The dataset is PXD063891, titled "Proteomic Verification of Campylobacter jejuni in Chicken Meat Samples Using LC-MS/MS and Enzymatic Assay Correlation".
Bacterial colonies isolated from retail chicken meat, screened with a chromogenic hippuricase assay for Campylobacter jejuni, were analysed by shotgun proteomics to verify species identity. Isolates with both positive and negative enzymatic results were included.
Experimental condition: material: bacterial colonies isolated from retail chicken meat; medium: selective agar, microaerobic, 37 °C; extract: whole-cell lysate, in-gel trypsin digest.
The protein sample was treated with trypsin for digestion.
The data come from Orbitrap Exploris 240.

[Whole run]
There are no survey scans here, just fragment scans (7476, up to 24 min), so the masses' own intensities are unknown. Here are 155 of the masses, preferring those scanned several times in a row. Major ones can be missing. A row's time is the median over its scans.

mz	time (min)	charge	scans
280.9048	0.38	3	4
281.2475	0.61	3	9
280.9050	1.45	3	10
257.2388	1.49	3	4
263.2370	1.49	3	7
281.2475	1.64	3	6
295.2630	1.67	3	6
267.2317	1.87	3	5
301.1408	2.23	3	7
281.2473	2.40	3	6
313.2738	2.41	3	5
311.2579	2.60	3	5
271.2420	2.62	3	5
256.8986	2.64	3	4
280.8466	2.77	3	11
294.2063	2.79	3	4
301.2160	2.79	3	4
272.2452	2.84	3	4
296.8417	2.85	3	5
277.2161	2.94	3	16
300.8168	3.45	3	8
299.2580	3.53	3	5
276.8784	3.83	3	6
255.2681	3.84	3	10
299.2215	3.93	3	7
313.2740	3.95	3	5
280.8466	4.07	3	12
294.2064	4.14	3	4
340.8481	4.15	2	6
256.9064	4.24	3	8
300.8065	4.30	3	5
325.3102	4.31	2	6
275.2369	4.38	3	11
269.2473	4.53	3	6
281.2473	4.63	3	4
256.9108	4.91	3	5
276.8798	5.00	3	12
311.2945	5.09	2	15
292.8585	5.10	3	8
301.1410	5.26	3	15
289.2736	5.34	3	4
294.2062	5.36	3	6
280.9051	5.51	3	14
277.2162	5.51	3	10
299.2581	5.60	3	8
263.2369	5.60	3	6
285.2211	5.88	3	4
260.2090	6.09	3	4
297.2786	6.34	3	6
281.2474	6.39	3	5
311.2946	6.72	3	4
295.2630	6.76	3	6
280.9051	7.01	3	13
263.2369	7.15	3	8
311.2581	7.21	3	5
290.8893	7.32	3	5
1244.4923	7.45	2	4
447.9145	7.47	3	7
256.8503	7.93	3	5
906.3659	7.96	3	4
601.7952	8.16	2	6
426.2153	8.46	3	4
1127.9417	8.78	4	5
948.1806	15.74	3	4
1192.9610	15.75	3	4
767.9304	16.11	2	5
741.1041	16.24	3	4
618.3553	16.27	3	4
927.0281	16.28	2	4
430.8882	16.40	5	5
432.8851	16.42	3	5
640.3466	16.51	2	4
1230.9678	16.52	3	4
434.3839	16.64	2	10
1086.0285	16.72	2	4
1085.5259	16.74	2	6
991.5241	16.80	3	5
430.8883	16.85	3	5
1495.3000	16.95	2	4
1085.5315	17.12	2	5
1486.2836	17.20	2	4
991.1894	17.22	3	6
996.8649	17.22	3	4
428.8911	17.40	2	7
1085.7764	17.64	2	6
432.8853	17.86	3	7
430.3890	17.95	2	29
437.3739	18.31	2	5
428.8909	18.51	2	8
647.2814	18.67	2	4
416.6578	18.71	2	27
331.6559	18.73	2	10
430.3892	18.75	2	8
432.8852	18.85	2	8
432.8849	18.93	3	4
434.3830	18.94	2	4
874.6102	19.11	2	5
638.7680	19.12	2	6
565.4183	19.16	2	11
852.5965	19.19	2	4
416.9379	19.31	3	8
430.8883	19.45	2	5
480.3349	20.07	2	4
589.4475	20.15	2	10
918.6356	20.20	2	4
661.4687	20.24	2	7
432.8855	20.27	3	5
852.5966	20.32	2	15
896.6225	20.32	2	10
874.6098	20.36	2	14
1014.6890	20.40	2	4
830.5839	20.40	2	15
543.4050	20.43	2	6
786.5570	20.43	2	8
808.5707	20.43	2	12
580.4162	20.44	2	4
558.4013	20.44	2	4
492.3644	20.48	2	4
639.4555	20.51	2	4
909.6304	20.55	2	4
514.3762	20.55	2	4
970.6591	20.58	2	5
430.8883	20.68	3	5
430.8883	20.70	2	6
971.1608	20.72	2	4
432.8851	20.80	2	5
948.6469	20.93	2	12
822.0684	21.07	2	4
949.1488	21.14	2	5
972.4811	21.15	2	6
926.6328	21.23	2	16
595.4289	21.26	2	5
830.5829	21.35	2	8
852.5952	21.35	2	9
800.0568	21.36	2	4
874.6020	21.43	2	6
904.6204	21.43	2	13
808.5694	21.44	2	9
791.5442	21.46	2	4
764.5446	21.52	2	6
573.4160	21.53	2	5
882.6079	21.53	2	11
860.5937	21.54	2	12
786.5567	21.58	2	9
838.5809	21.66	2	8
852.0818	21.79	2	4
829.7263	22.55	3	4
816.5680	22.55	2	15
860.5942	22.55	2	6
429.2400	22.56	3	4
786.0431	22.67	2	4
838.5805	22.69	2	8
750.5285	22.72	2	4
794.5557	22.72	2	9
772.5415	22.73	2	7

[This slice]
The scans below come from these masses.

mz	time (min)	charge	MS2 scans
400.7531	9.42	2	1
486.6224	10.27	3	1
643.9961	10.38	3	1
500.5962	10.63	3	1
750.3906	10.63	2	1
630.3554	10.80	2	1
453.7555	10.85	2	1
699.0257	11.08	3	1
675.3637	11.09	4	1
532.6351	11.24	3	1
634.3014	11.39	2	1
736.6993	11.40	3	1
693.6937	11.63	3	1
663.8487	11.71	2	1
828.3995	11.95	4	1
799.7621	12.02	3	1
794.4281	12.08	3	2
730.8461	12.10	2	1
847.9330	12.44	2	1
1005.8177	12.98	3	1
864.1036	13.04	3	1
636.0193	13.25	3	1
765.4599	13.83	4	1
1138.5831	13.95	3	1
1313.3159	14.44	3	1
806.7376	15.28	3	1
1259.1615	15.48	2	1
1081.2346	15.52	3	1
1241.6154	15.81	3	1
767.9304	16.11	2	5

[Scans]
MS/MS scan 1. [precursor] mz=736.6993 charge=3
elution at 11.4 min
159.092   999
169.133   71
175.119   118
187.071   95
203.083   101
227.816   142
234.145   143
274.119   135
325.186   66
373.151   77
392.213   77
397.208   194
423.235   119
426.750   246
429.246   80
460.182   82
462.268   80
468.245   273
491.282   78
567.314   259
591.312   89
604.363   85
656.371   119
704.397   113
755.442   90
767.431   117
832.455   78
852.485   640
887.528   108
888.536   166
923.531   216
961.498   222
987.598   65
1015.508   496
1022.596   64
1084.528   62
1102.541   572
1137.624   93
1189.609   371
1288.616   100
Putative IDs:
* GTVLFHEGDAGDELYIVSTGK (highly likely, 90%)
Assigned peaks:
- y(4), 392.213
- y(5), 491.282
- y(11)^2, 591.312
- y(6), 604.363
- y(7), 767.431

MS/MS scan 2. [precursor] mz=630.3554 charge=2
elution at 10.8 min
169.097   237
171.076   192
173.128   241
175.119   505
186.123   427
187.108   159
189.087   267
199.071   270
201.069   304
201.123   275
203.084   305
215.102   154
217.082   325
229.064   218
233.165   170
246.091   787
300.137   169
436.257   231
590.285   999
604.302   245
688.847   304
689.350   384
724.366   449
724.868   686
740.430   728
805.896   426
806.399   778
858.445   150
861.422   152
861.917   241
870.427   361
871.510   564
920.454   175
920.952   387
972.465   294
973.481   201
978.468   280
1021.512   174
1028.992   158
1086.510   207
Putative IDs:
* ISSTPAMLAQLK (about even, 60%)
Assigned peaks:
- a(2), 173.128
- b(2), 201.123
- y(8)^2, 436.257
- y(8), 871.510

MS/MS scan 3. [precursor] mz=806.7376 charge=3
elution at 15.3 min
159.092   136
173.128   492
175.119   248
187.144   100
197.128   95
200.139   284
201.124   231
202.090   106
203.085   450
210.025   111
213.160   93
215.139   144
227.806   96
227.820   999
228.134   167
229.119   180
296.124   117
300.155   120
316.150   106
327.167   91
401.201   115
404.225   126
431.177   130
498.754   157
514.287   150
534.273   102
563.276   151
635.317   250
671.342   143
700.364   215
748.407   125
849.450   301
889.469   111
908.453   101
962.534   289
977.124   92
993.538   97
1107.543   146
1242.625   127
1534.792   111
Putative IDs: no reliable match

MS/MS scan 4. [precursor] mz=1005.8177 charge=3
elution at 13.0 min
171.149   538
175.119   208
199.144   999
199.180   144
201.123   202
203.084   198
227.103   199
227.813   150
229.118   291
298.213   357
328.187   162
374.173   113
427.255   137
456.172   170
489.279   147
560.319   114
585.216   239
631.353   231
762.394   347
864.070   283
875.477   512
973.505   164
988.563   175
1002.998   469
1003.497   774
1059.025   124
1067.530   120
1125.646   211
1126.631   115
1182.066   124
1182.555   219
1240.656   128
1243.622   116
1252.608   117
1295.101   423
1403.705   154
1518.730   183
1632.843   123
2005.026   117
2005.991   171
Putative IDs:
* VVVEPENDEPFELDYDHIIMAAGSVAR (almost certain, 99%)
Assigned peaks:
- a(2), 171.149
- y(1), 175.119
- b(2), 199.144
- VE-CO internal, 201.123
- MA internal, 203.084
- EP internal, 227.103
- VE internal, 229.118
- b(3), 298.213
- VVE internal, 328.187
- EPF internal, 374.173
- b(4), 427.255
- PEND internal, 456.172
- y(5), 489.279
- y(6), 560.319
- PENDE internal, 585.216
- y(7), 631.353
- y(8), 762.394
- y(9), 875.477
- y(10), 988.563
- y(18)^2, 1002.998
- y(18)^2 isotope, 1003.497
- y(19)^2, 1067.530
- y(21)^2, 1182.066
- y(12), 1240.656
- y(23)^2, 1295.101
- y(13), 1403.705
- y(14), 1518.730

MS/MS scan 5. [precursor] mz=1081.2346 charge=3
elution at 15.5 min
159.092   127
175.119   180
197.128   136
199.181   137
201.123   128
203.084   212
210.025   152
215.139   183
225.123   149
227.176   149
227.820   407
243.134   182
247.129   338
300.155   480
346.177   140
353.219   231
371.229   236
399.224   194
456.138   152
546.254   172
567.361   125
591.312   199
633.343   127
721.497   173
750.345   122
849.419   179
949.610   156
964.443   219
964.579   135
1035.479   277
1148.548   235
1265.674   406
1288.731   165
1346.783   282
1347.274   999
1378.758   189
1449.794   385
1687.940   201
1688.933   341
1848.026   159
Putative IDs:
* ELGVPVKLIGLGEGADDLAPFTAEGFVDALLD (about even, 60%)
Assigned peaks:
- a(2), 215.139
- b(2)-H2O, 225.123
- b(2), 243.134
- y(2), 247.129
- b(3), 300.155
- PFT internal, 346.177
- b(7)-H2O^2, 353.219
- a(4), 371.229
- b(4), 399.224
- PFTAE internal, 546.254
- b(9), 949.610
- b(19), 1848.026

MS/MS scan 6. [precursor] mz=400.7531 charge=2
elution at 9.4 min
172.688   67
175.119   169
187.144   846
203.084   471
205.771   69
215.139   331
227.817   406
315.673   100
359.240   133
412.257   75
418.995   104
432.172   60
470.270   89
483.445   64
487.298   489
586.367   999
Putative IDs:
* TLVQLAR (more likely than not, 80%)
Assigned peaks:
- y(1), 175.119
- a(2), 187.144
- b(2), 215.139
- y(3), 359.240
- VQLA internal, 412.257
- y(4)-NH3, 470.270
- y(4), 487.298
- y(5), 586.367

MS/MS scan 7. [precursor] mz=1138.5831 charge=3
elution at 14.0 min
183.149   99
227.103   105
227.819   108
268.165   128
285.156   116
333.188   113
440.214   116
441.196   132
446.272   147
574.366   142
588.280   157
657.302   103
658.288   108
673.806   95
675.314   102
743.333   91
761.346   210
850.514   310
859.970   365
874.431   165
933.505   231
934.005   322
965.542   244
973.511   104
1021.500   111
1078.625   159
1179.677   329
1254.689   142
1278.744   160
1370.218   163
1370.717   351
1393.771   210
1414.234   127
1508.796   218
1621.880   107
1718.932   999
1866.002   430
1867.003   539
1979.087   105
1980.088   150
Putative IDs:
* ATIGNMSPEFGSTAAIFPIDDVTIDYLKLTGR (almost certain, 99%)
Assigned peaks:
- PE internal, 227.103
- b(3)-H2O, 268.165
- IGN internal, 285.156
- y(3), 333.188
- b(5)-NH3, 440.214
- PIDD internal, 441.196
- y(4), 446.272
- y(5), 574.366
- b(6), 588.280
- b(7)-H2O, 657.302
- b(7)-NH3, 658.288
- b(7), 675.314
- y(7), 850.514
- y(15)^2, 859.970
- y(16)^2, 933.505
- y(16)^2 isotope, 934.005
- y(8), 965.542
- y(9), 1078.625
- y(10), 1179.677
- y(11), 1278.744
- y(25)^2, 1370.218
- y(25)^2 isotope, 1370.717
- y(12), 1393.771
- y(13), 1508.796
- y(14), 1621.880
- y(15), 1718.932
- y(16), 1866.002
- y(16) isotope, 1867.003
- y(17), 1979.087
- y(17) isotope, 1980.088

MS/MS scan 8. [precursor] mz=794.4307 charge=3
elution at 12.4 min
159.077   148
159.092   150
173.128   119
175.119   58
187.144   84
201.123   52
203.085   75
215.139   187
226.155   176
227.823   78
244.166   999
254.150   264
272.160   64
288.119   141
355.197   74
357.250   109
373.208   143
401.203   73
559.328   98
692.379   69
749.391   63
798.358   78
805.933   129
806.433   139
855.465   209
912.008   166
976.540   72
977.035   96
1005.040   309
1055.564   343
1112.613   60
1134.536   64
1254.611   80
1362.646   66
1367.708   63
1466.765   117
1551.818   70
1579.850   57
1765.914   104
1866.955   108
Putative IDs:
* ASITGEIVLDNVRLPEDAMLPK (almost certain, 99%)
Assigned peaks:
- b(2), 159.077
- SI-CO internal, 173.128
- IT-CO internal, 187.144
- SI internal, 201.123
- AM internal, 203.085
- IT internal, 215.139
- y(2)-H2O, 226.155
- y(2), 244.166
- b(3)-H2O, 254.150
- b(3), 272.160
- TGE internal, 288.119
- b(4)-H2O, 355.197
- y(3), 357.250
- b(4), 373.208
- ITGE internal, 401.203
- y(5), 559.328
- y(13)^2, 749.391
- y(14)^2, 805.933
- y(14)^2 isotope, 806.433
- y(15)^2, 855.465
- y(16)^2, 912.008
- y(18)^2, 1005.040
- y(19)^2, 1055.564

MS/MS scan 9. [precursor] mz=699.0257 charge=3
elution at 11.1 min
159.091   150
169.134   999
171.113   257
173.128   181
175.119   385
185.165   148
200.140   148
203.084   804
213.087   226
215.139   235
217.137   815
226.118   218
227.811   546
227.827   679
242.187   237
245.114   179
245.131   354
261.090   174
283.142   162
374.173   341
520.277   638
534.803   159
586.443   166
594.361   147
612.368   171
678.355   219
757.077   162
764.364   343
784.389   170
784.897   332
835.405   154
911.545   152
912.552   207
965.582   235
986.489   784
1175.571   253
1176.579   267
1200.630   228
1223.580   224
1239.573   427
Putative IDs:
* LMELLKQPQYSPM[+15.9949]PFEK (highly likely, 90%)
Assigned peaks:
- a(2), 217.137
- b(2), 245.131
- b(3), 374.173
- y(4), 520.277
- y(6), 764.364
- y(10)-CH4SO, 1175.571
- y(10)-CH4SO isotope, 1176.579
- y(10), 1239.573

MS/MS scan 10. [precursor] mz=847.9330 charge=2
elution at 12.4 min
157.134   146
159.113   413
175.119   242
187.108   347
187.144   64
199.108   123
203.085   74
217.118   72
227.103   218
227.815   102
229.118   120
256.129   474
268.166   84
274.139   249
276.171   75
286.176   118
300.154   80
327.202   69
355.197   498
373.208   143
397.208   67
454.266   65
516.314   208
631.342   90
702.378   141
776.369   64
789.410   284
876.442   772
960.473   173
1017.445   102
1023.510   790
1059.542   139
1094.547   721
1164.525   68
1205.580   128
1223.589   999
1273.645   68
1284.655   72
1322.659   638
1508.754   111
Putative IDs:
* SVSVVEAFSSADEVLR (almost certain, 99%)
Assigned peaks:
- a(2), 159.113
- y(1), 175.119
- b(2), 187.108
- VE internal, 229.118
- b(3)-H2O, 256.129
- VSV-H2O internal, 268.166
- b(3), 274.139
- VSV internal, 286.176
- VEA internal, 300.154
- b(4)-H2O, 355.197
- b(4), 373.208
- b(5)-H2O, 454.266
- y(4), 516.314
- y(5), 631.342
- y(6), 702.378
- y(7), 789.410
- y(8), 876.442
- y(9), 1023.510
- y(10), 1094.547
- y(11)-H2O, 1205.580
- y(11), 1223.589
- y(12), 1322.659
- y(14), 1508.754

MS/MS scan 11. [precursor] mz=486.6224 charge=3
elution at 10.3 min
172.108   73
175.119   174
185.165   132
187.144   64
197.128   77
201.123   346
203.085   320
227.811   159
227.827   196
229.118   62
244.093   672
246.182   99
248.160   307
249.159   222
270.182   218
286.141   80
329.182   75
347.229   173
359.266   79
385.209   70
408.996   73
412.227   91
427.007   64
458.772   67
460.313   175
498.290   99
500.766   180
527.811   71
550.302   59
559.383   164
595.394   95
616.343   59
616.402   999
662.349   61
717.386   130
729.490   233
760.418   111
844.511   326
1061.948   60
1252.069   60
Putative IDs:
* YIKPDFVHVIVK (highly likely, 90%)
Assigned peaks:
- y(2), 246.182
- a(2), 249.159
- y(3), 359.266
- b(8)^2, 500.766
- b(9)^2, 550.302
- y(5), 595.394

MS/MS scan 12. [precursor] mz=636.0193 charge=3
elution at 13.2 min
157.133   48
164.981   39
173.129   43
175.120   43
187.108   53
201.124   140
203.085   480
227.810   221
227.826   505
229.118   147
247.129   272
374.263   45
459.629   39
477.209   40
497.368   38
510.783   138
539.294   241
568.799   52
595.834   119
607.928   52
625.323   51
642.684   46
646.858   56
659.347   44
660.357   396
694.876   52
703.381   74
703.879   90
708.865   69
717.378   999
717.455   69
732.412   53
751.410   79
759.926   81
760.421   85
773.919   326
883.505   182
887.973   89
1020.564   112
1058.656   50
Putative IDs:
* AIGDRTGLVHGLENILDL (almost certain, 99%)
Assigned peaks:
- a(2), 157.133
- y(2)-H2O, 229.118
- y(2), 247.129
- b(10)^2, 510.783
- b(11)^2, 539.294
- b(12)^2, 595.834
- y(12)^2, 646.858
- b(13)^2, 660.357
- b(14)-NH3^2, 708.865
- b(14)^2, 717.378
- b(15)^2, 773.919
- b(9), 883.505
- b(17)^2, 887.973
- b(10), 1020.564

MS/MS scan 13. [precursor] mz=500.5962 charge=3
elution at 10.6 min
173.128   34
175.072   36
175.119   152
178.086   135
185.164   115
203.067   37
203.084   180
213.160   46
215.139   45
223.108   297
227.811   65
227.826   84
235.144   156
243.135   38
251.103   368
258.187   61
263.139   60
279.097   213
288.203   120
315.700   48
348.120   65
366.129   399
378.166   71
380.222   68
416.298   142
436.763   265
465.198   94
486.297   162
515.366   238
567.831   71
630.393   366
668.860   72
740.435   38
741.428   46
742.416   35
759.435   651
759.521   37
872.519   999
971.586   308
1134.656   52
Putative IDs:
* YSDYVLEDVKIR (almost certain, 99%)
Assigned peaks:
- SD-CO internal, 175.072
- y(1), 175.119
- VL-CO internal, 185.164
- SD internal, 203.067
- VL internal, 213.160
- LE-CO internal, 215.139
- a(2), 223.108
- YV-CO internal, 235.144
- LE internal, 243.135
- b(2), 251.103
- y(4)^2, 258.187
- YV internal, 263.139
- DY internal, 279.097
- y(2), 288.203
- y(5)^2, 315.700
- b(3)-H2O, 348.120
- b(3), 366.129
- DYV internal, 378.166
- y(6)^2, 380.222
- y(3), 416.298
- y(7)^2, 436.763
- SDYV internal, 465.198
- y(8)^2, 486.297
- y(4), 515.366
- y(9)^2, 567.831
- y(5), 630.393
- y(11)^2, 668.860
- y(6)-H2O, 741.428
- y(6)-NH3, 742.416
- y(6), 759.435
- y(7), 872.519
- y(8), 971.586
- y(9), 1134.656

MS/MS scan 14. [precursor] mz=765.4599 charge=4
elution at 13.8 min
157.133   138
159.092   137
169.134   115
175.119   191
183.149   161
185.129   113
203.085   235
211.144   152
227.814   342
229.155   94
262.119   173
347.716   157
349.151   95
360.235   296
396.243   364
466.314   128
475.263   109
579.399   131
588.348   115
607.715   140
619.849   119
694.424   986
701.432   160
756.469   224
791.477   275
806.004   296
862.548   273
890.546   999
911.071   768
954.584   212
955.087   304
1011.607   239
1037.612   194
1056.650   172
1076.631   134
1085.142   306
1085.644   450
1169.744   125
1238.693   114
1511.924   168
Putative IDs:
* RPIVIDPVFNSPLVTQLINKILLDGKR (almost certain, 99%)
Assigned peaks:
- y(4)^3, 159.092
- y(1), 175.119
- PI-CO internal, 183.149
- PI internal, 211.144
- FN internal, 262.119
- b(6)^2, 347.716
- FNS internal, 349.151
- y(3), 360.235
- b(7)^2, 396.243
- b(4), 466.314
- y(4), 475.263
- b(5), 579.399
- y(5), 588.348
- y(16)^3, 607.715
- b(11)^2, 619.849
- b(6), 694.424
- y(6), 701.432
- y(13)^2, 756.469
- b(7), 791.477
- y(14)^2, 806.004
- y(15)^2, 862.548
- b(8), 890.546
- y(16)^2, 911.071
- y(17)^2, 954.584
- y(17)^2 isotope, 955.087
- y(18)^2, 1011.607
- b(9), 1037.612
- y(9), 1056.650
- y(19)-NH3^2, 1076.631
- y(19)^2, 1085.142
- y(19)^2 isotope, 1085.644
- y(10), 1169.744
- b(11), 1238.693
- y(13), 1511.924

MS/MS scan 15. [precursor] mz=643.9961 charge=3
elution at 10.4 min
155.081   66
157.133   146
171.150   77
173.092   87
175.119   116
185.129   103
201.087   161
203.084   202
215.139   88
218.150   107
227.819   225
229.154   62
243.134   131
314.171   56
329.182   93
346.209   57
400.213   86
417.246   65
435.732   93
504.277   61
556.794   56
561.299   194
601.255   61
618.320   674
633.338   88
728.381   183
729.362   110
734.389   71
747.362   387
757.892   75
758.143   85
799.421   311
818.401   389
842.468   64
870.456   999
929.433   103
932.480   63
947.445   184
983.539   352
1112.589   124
Putative IDs:
* KLEEDLAALEAEGGSAQAK (almost certain, 99%)
Assigned peaks:
- LA-CO internal, 157.133
- EA-CO internal, 173.092
- LA internal, 185.129
- EA internal, 201.087
- LE-CO internal, 215.139
- y(2), 218.150
- LE internal, 243.134
- ALE internal, 314.171
- y(3)-NH3, 329.182
- y(3), 346.209
- b(7)^2, 400.213
- y(4), 417.246
- b(8)^2, 435.732
- y(5), 504.277
- b(10)^2, 556.794
- y(6), 561.299
- y(7), 618.320
- b(6), 728.381
- y(8), 747.362
- b(7), 799.421
- y(9), 818.401
- b(8), 870.456
- y(10)-H2O, 929.433
- y(10), 947.445
- b(9), 983.539
- b(10), 1112.589

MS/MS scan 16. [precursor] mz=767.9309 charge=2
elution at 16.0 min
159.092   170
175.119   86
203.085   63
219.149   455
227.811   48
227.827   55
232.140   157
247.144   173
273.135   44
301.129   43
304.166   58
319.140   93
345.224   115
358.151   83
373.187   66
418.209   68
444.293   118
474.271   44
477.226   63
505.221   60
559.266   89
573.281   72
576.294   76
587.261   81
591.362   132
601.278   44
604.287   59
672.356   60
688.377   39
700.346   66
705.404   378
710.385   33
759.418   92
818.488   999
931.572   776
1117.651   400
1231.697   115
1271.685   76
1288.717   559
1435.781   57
Putative IDs:
* VFGNWILNFVLGR (almost certain, 99%)
Assigned peaks:
- immonium W, 159.092
- y(1), 175.119
- a(2), 219.149
- y(2), 232.140
- b(2), 247.144
- NW-CO internal, 273.135
- NW internal, 301.129
- b(3), 304.166
- FGN internal, 319.140
- y(3), 345.224
- GNW internal, 358.151
- b(4), 418.209
- y(4), 444.293
- LNFV internal, 474.271
- FGNW internal, 505.221
- a(5), 576.294
- b(5)-NH3, 587.261
- y(5), 591.362
- b(5), 604.287
- y(6)-NH3, 688.377
- b(6)-NH3, 700.346
- y(6), 705.404
- precursor-NH3^2, 759.418
- y(7), 818.488
- y(8), 931.572
- y(9), 1117.651
- y(10), 1231.697
- y(11)-NH3, 1271.685
- y(11), 1288.717
- y(12), 1435.781

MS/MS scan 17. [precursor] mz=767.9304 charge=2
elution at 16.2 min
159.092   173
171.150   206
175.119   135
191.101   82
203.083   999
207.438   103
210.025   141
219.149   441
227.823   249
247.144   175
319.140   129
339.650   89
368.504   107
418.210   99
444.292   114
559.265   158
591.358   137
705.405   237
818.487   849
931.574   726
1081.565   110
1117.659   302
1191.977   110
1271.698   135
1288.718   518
Same precursor as scan 16 and at about the same time. Recurring here: that scan's y(1), y(4), y(5), y(6), y(7), y(8), y(9) and y(11).
Putative IDs:
* VFGNWILNFVLGR (almost certain, 99%)
Assigned peaks:
- immonium W, 159.092
- y(1), 175.119
- a(2), 219.149
- b(2), 247.144
- FGN internal, 319.140
- b(4), 418.210
- y(4), 444.292
- y(5), 591.358
- y(6), 705.405
- y(7), 818.487
- y(8), 931.574
- y(9), 1117.659
- y(11)-NH3, 1271.698
- y(11), 1288.718

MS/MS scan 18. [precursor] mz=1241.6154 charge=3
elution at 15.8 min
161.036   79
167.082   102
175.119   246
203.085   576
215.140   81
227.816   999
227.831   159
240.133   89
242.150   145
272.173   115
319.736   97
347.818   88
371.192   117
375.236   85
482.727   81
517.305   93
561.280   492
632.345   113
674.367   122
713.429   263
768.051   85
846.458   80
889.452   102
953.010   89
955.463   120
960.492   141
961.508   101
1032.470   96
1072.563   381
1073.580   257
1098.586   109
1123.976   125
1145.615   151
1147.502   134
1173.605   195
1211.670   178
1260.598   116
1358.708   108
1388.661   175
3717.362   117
Putative IDs:
* VLGEQVTLELEASMVYLQMSIQLDDQDLPGMTR (highly likely, 90%)
Assigned peaks:
- y(1), 175.119
- y(5), 561.280
- y(6), 674.367
- y(9), 1032.470
- y(10), 1147.502
- b(11), 1211.670
- y(11), 1260.598
- y(12), 1388.661

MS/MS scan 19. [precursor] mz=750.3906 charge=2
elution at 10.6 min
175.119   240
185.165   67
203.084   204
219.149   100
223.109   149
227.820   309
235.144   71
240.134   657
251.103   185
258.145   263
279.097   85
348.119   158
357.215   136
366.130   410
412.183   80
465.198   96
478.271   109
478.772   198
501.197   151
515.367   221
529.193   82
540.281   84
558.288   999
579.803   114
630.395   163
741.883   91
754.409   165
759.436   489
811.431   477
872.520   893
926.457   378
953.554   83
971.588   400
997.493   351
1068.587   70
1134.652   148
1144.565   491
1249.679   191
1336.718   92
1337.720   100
Same neutral mass as scan 13, at another charge and at about the same time. Recurring here: that scan's b(3), y(1), y(4), y(5), y(6), y(7), y(8) and y(9).
Putative IDs:
* YSDYVLEDVKIR (almost certain, 99%)
Assigned peaks:
- y(1), 175.119
- a(2), 223.109
- b(2), 251.103
- DY internal, 279.097
- b(3)-H2O, 348.119
- b(3), 366.130
- SDYV internal, 465.198
- a(4), 501.197
- y(4), 515.367
- b(4), 529.193
- y(5), 630.395
- precursor-NH3^2, 741.883
- y(6), 759.436
- y(7), 872.520
- y(8), 971.588
- y(9), 1134.652
- y(10), 1249.679
- y(11), 1336.718
- y(11) isotope, 1337.720

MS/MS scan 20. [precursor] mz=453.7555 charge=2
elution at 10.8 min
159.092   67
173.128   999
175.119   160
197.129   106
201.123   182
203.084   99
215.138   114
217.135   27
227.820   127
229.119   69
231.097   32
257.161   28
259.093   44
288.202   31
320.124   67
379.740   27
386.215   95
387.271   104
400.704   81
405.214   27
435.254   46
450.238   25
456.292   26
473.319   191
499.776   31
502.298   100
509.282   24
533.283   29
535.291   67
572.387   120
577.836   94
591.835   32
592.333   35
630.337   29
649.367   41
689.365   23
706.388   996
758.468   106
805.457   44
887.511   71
Putative IDs:
* TVGFDLVR (almost certain, 99%)
Assigned peaks:
- a(2), 173.128
- y(1), 175.119
- b(2), 201.123
- DL internal, 229.119
- y(2)-NH3, 257.161
- GFD internal, 320.124
- y(3), 387.271
- b(4), 405.214
- y(4), 502.298
- y(5), 649.367
- y(6)-NH3, 689.365
- y(6), 706.388
- y(7), 805.457

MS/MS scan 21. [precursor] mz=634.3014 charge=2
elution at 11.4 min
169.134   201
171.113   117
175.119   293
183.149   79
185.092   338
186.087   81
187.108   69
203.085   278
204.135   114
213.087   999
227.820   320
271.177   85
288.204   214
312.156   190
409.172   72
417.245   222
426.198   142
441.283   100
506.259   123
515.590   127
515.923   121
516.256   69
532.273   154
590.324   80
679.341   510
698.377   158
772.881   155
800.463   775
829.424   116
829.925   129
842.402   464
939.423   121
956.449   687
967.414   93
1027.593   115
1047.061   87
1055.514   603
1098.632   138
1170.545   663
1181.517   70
Putative IDs:
* PDVNYFDELR (almost certain, 99%)
Assigned peaks:
- y(1), 175.119
- a(2), 185.092
- b(2), 213.087
- y(2)-NH3, 271.177
- y(2), 288.204
- b(3), 312.156
- b(4)-NH3, 409.172
- y(3), 417.245
- b(4), 426.198
- y(4), 532.273
- y(5), 679.341
- y(6), 842.402
- y(7)-NH3, 939.423
- y(7), 956.449
- y(8), 1055.514
- y(9), 1170.545
Further peaks fit a co-eluting peptide: GIAGGLPLSAVTGR (2+), giving b(2) 171.113, y(6) 590.324, y(8) 800.463, y(11) 1027.593, y(12) 1098.632

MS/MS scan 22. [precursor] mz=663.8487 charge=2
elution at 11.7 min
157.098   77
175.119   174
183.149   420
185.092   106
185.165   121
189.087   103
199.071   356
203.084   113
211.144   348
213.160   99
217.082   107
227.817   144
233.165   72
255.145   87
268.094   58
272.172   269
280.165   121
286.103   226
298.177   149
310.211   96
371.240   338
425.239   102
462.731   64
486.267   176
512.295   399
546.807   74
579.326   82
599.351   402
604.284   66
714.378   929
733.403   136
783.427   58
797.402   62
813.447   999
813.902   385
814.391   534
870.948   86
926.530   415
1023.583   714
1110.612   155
Putative IDs:
* DTSPLVDLDVPR (almost certain, 99%)
Assigned peaks:
- SP-CO internal, 157.098
- y(1), 175.119
- PL-CO internal, 183.149
- SP internal, 185.092
- LV-CO internal, 185.165
- a(2), 189.087
- b(2)-H2O, 199.071
- PL internal, 211.144
- LV internal, 213.160
- b(2), 217.082
- y(2)-NH3, 255.145
- y(2), 272.172
- SPL-H2O internal, 280.165
- b(3)-H2O, 286.103
- SPL internal, 298.177
- PLV internal, 310.211
- y(3), 371.240
- PLVD internal, 425.239
- y(4), 486.267
- y(9)^2, 512.295
- y(10)-H2O^2, 546.807
- y(5), 599.351
- y(6), 714.378
- y(7), 813.447
- y(8), 926.530
- y(9), 1023.583
- y(10), 1110.612

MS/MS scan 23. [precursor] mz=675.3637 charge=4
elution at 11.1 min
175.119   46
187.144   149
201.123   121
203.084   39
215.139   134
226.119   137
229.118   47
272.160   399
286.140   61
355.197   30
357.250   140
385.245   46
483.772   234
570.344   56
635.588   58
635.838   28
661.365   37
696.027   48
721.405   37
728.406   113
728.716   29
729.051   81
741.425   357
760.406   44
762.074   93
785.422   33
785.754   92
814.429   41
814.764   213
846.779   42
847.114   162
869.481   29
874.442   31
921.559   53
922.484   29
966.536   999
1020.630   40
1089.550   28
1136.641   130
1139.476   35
Putative IDs:
* DLGIDPEKVNVNGGAIALGHPIGASGAR (about even, 60%)
Assigned peaks:
- y(1), 175.119
- a(2), 201.123
- b(2), 229.118
- b(3), 286.140
- y(8), 728.406
- y(10), 922.484
Further peaks fit a co-eluting peptide: TLGLPQPVELQR (2+), giving b(2) 215.139, b(3) 272.160, b(4) 385.245, y(6) 741.425, y(7) 869.481, y(8) 966.536, y(10) 1136.641

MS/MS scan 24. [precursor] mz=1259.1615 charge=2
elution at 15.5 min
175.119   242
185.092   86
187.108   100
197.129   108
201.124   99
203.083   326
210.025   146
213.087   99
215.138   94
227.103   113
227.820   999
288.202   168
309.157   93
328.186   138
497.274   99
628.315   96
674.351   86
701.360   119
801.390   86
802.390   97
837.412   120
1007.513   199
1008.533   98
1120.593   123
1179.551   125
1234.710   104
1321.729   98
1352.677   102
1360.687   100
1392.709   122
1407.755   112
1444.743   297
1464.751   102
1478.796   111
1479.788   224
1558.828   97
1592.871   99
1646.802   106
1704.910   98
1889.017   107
Putative IDs:
* VIDVDSPSEIAASLLGLYAEVEAR (highly likely, 90%)
Assigned peaks:
- y(1), 175.119
- b(3), 328.186
- y(6), 674.351
- y(7), 837.412
- y(9), 1007.513
- y(10), 1120.593
- y(15)-NH3, 1558.828
- y(16), 1704.910
- y(18), 1889.017

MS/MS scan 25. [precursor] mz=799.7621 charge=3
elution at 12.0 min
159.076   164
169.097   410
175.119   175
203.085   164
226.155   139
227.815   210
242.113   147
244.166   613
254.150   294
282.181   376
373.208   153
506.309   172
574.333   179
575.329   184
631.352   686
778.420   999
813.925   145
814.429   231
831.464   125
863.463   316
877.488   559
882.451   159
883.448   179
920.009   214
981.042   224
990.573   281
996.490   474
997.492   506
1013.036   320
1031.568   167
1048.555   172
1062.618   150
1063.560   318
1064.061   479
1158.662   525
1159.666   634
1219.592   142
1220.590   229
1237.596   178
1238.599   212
Against scan 8, this peptide measures about 15.99 Da heavier. The peaks in common include that scan's b(2), b(4) and y(2). Moved by the same mass, divided by the ion's charge: scan 8's y(14)^2 to 813.925, y(15)^2 to 863.463, y(16)^2 to 920.009, y(18)^2 to 1013.036, y(19)^2 to 1063.560.
Putative IDs:
* ASITGEIVLDNVRLPEDAM[+15.9949]LPK (highly likely, 90%)
Assigned peaks:
- b(2), 159.076
- y(2)-H2O, 226.155
- y(2), 244.166
- b(3)-H2O, 254.150
- b(4), 373.208
- y(14)^2, 813.925
- y(14)^2 isotope, 814.429
- y(15)-CH4SO^2, 831.464
- y(15)^2, 863.463
- y(16)^2, 920.009
- y(18)-CH4SO^2, 981.042
- y(18)^2, 1013.036
- y(19)-CH4SO^2, 1031.568
- y(19)^2, 1063.560
- y(19)^2 isotope, 1064.061

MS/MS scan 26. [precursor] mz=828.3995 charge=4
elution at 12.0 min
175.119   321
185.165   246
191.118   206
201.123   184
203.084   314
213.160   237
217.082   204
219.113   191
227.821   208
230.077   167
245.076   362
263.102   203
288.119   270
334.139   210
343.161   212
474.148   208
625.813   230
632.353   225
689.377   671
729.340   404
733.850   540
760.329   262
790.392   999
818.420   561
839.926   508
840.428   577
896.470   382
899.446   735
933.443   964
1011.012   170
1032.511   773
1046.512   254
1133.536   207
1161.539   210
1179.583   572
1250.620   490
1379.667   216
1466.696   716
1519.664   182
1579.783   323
Putative IDs:
* VKADEEGVAFDENDLVISEAFVDEGPTMKR (almost certain, 99%)
Assigned peaks:
- y(1), 175.119
- LV-CO internal, 185.165
- AF-CO internal, 191.118
- IS internal, 201.123
- LV internal, 213.160
- SE internal, 217.082
- AF internal, 219.113
- ND internal, 230.077
- DE internal, 245.076
- FD internal, 263.102
- SEA internal, 288.119
- AFD internal, 334.139
- NDL internal, 343.161
- DEND internal, 474.148
- y(11)^2, 625.813
- y(5), 632.353
- y(6), 689.377
- b(7), 729.340
- y(13)^2, 733.850
- b(14)^2, 760.329
- y(14)^2, 790.392
- y(7), 818.420
- y(15)^2, 839.926
- y(15)^2 isotope, 840.428
- y(16)^2, 896.470
- b(9), 899.446
- y(8), 933.443
- y(18)^2, 1011.012
- y(9), 1032.511
- b(10), 1046.512
- b(11), 1161.539
- y(10), 1179.583
- y(11), 1250.620
- y(12), 1379.667
- y(13), 1466.696
- b(14), 1519.664
- y(14), 1579.783

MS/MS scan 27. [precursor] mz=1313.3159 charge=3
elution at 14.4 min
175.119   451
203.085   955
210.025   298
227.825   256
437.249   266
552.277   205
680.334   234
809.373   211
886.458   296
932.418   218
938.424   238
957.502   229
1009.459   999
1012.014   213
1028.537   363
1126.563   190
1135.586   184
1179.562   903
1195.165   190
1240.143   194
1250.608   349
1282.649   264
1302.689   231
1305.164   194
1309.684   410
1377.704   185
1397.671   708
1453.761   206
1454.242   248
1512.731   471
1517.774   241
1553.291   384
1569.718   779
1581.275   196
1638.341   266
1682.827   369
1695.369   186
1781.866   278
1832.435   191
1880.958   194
Putative IDs:
* FEDGTLGLAQNLDEREIGVVVLGDFAGIAEEQDVYR (almost certain, 99%)
Assigned peaks:
- y(1), 175.119
- y(3), 437.249
- y(4), 552.277
- y(5), 680.334
- y(6), 809.373
- y(7), 938.424
- y(8), 1009.459
- y(10), 1179.562
- y(11), 1250.608
- y(23)^2, 1282.649
- y(12), 1397.671
- y(27)^2, 1517.774
- y(28)^2, 1553.291
- y(14), 1569.718
- y(30)^2, 1638.341
- y(15), 1682.827
- y(16), 1781.866
- y(17), 1880.958

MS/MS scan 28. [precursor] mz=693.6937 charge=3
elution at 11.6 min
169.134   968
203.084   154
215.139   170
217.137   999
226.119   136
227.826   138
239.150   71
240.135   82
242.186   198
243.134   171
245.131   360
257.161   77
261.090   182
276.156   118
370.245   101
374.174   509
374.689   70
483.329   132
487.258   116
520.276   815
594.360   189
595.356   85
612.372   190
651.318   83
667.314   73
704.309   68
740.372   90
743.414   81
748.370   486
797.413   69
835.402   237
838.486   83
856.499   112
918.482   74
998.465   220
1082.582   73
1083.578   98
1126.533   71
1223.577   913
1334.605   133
Relative to scan 9, this peptide measures about 16.00 Da lighter. Shared peaks include that scan's b(2), b(3) and y(4). Moved by the same mass: scan 9's y(6) to 748.370, y(10) to 1223.577.
Putative IDs:
* LMELLKQPQYSPMPFEK (almost certain, 99%)
Assigned peaks:
- EL-CO internal, 215.139
- a(2), 217.137
- QP internal, 226.119
- LK internal, 242.186
- EL internal, 243.134
- b(2), 245.131
- KQ internal, 257.161
- ME internal, 261.090
- y(2), 276.156
- LKQ internal, 370.245
- b(3), 374.174
- y(6)^2, 374.689
- LLKQ internal, 483.329
- b(4), 487.258
- y(4), 520.276
- y(5), 651.318
- y(11)-H2O^2, 667.314
- PQYSPM internal, 704.309
- y(12)^2, 740.372
- y(6), 748.370
- y(7), 835.402
- b(7)-H2O, 838.486
- b(7), 856.499
- y(8), 998.465
- y(9), 1126.533
- y(10), 1223.577
- y(11)-NH3, 1334.605

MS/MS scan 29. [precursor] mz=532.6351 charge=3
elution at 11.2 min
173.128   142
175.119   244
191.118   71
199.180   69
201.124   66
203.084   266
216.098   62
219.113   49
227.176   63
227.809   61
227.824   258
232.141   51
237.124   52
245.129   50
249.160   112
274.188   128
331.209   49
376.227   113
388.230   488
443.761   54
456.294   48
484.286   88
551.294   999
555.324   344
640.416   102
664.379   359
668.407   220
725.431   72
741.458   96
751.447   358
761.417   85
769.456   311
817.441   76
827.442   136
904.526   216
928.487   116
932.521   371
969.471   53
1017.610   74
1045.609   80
Putative IDs:
* RVEVALTYIYGVGR (almost certain, 99%)
Assigned peaks:
- y(1), 175.119
- y(2), 232.141
- y(3), 331.209
- b(7)-H2O^2, 376.227
- y(4), 388.230
- a(4), 456.294
- b(4), 484.286
- y(5), 551.294
- b(5), 555.324
- a(6), 640.416
- y(6), 664.379
- b(6), 668.407
- a(7), 741.458
- b(7)-H2O, 751.447
- b(7), 769.456
- y(7), 827.442
- a(8), 904.526
- y(8), 928.487
- b(8), 932.521
- a(9), 1017.610
- b(9), 1045.609

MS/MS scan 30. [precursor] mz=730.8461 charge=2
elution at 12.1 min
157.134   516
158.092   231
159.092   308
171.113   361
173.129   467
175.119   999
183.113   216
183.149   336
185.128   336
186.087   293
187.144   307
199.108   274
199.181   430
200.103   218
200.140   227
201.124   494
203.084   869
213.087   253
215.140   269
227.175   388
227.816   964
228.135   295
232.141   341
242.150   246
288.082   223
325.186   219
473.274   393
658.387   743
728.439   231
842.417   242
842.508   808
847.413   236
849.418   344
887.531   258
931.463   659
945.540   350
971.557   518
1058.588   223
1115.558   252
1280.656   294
Putative IDs:
* DGDDSELAAELIGR (highly likely, 85%)
* DGDDSELAADLIAR (less likely, 15%)
Assigned peaks for the leading candidate:
- y(1)-NH3, 158.092
- y(1), 175.119
- y(2), 232.141
- b(3), 288.082
- y(6), 658.387
- y(8), 842.508
- y(9), 971.557
- y(10), 1058.588

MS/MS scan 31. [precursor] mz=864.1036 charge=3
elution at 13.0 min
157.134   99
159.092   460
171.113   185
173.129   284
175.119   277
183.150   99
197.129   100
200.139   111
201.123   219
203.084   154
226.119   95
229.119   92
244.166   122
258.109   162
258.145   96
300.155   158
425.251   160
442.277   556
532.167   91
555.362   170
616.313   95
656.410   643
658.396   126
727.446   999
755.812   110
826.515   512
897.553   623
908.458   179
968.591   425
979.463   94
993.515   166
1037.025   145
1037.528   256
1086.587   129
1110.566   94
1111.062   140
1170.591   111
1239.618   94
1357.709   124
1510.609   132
Putative IDs:
* IGEAFSGISEELGDVGLAVQRAEDK (highly likely, 90%)
Assigned peaks:
- b(2), 171.113
- b(3), 300.155
- y(17)^2, 908.458
- y(19)^2, 993.515
- y(20)^2, 1037.025
- y(20)^2 isotope, 1037.528
- y(10), 1086.587
- y(21)^2, 1110.566
- y(21)^2 isotope, 1111.062
- y(13), 1357.709
Further peaks fit a co-eluting peptide: INKMESEFWDDDLAAVATLPGLR (3+), giving y(1) 175.119, y(4) 442.277, y(5) 555.362, b(5) 616.313, y(6) 656.410, y(7) 727.446, y(8) 826.515, y(9) 897.553, y(10) 968.591, b(12) 1510.609

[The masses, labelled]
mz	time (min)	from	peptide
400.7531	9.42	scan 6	TLVQLAR (uncertain)
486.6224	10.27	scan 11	YIKPDFVHVIVK
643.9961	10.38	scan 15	KLEEDLAALEAEGGSAQAK
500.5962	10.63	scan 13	YSDYVLEDVKIR
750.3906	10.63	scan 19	YSDYVLEDVKIR
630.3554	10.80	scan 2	ISSTPAMLAQLK (uncertain)
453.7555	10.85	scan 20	TVGFDLVR
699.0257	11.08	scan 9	LMELLKQPQYSPM[+15.9949]PFEK
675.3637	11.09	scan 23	DLGIDPEKVNVNGGAIALGHPIGASGAR (uncertain)
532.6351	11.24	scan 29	RVEVALTYIYGVGR
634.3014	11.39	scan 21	PDVNYFDELR
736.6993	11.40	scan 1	GTVLFHEGDAGDELYIVSTGK
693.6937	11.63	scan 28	LMELLKQPQYSPMPFEK
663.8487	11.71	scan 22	DTSPLVDLDVPR
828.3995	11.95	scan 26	VKADEEGVAFDENDLVISEAFVDEGPTMKR
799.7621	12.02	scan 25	ASITGEIVLDNVRLPEDAM[+15.9949]LPK
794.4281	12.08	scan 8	ASITGEIVLDNVRLPEDAMLPK
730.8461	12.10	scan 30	DGDDSELAAELIGR
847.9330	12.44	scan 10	SVSVVEAFSSADEVLR
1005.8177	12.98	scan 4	VVVEPENDEPFELDYDHIIMAAGSVAR
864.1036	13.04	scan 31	IGEAFSGISEELGDVGLAVQRAEDK
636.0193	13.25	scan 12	AIGDRTGLVHGLENILDL
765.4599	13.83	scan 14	RPIVIDPVFNSPLVTQLINKILLDGKR
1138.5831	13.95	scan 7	ATIGNMSPEFGSTAAIFPIDDVTIDYLKLTGR
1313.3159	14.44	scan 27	FEDGTLGLAQNLDEREIGVVVLGDFAGIAEEQDVYR
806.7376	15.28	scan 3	unknown
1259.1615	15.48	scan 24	VIDVDSPSEIAASLLGLYAEVEAR
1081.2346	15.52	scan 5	ELGVPVKLIGLGEGADDLAPFTAEGFVDALLD (uncertain)
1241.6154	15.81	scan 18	VLGEQVTLELEASMVYLQMSIQLDDQDLPGMTR
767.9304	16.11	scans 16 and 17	VFGNWILNFVLGR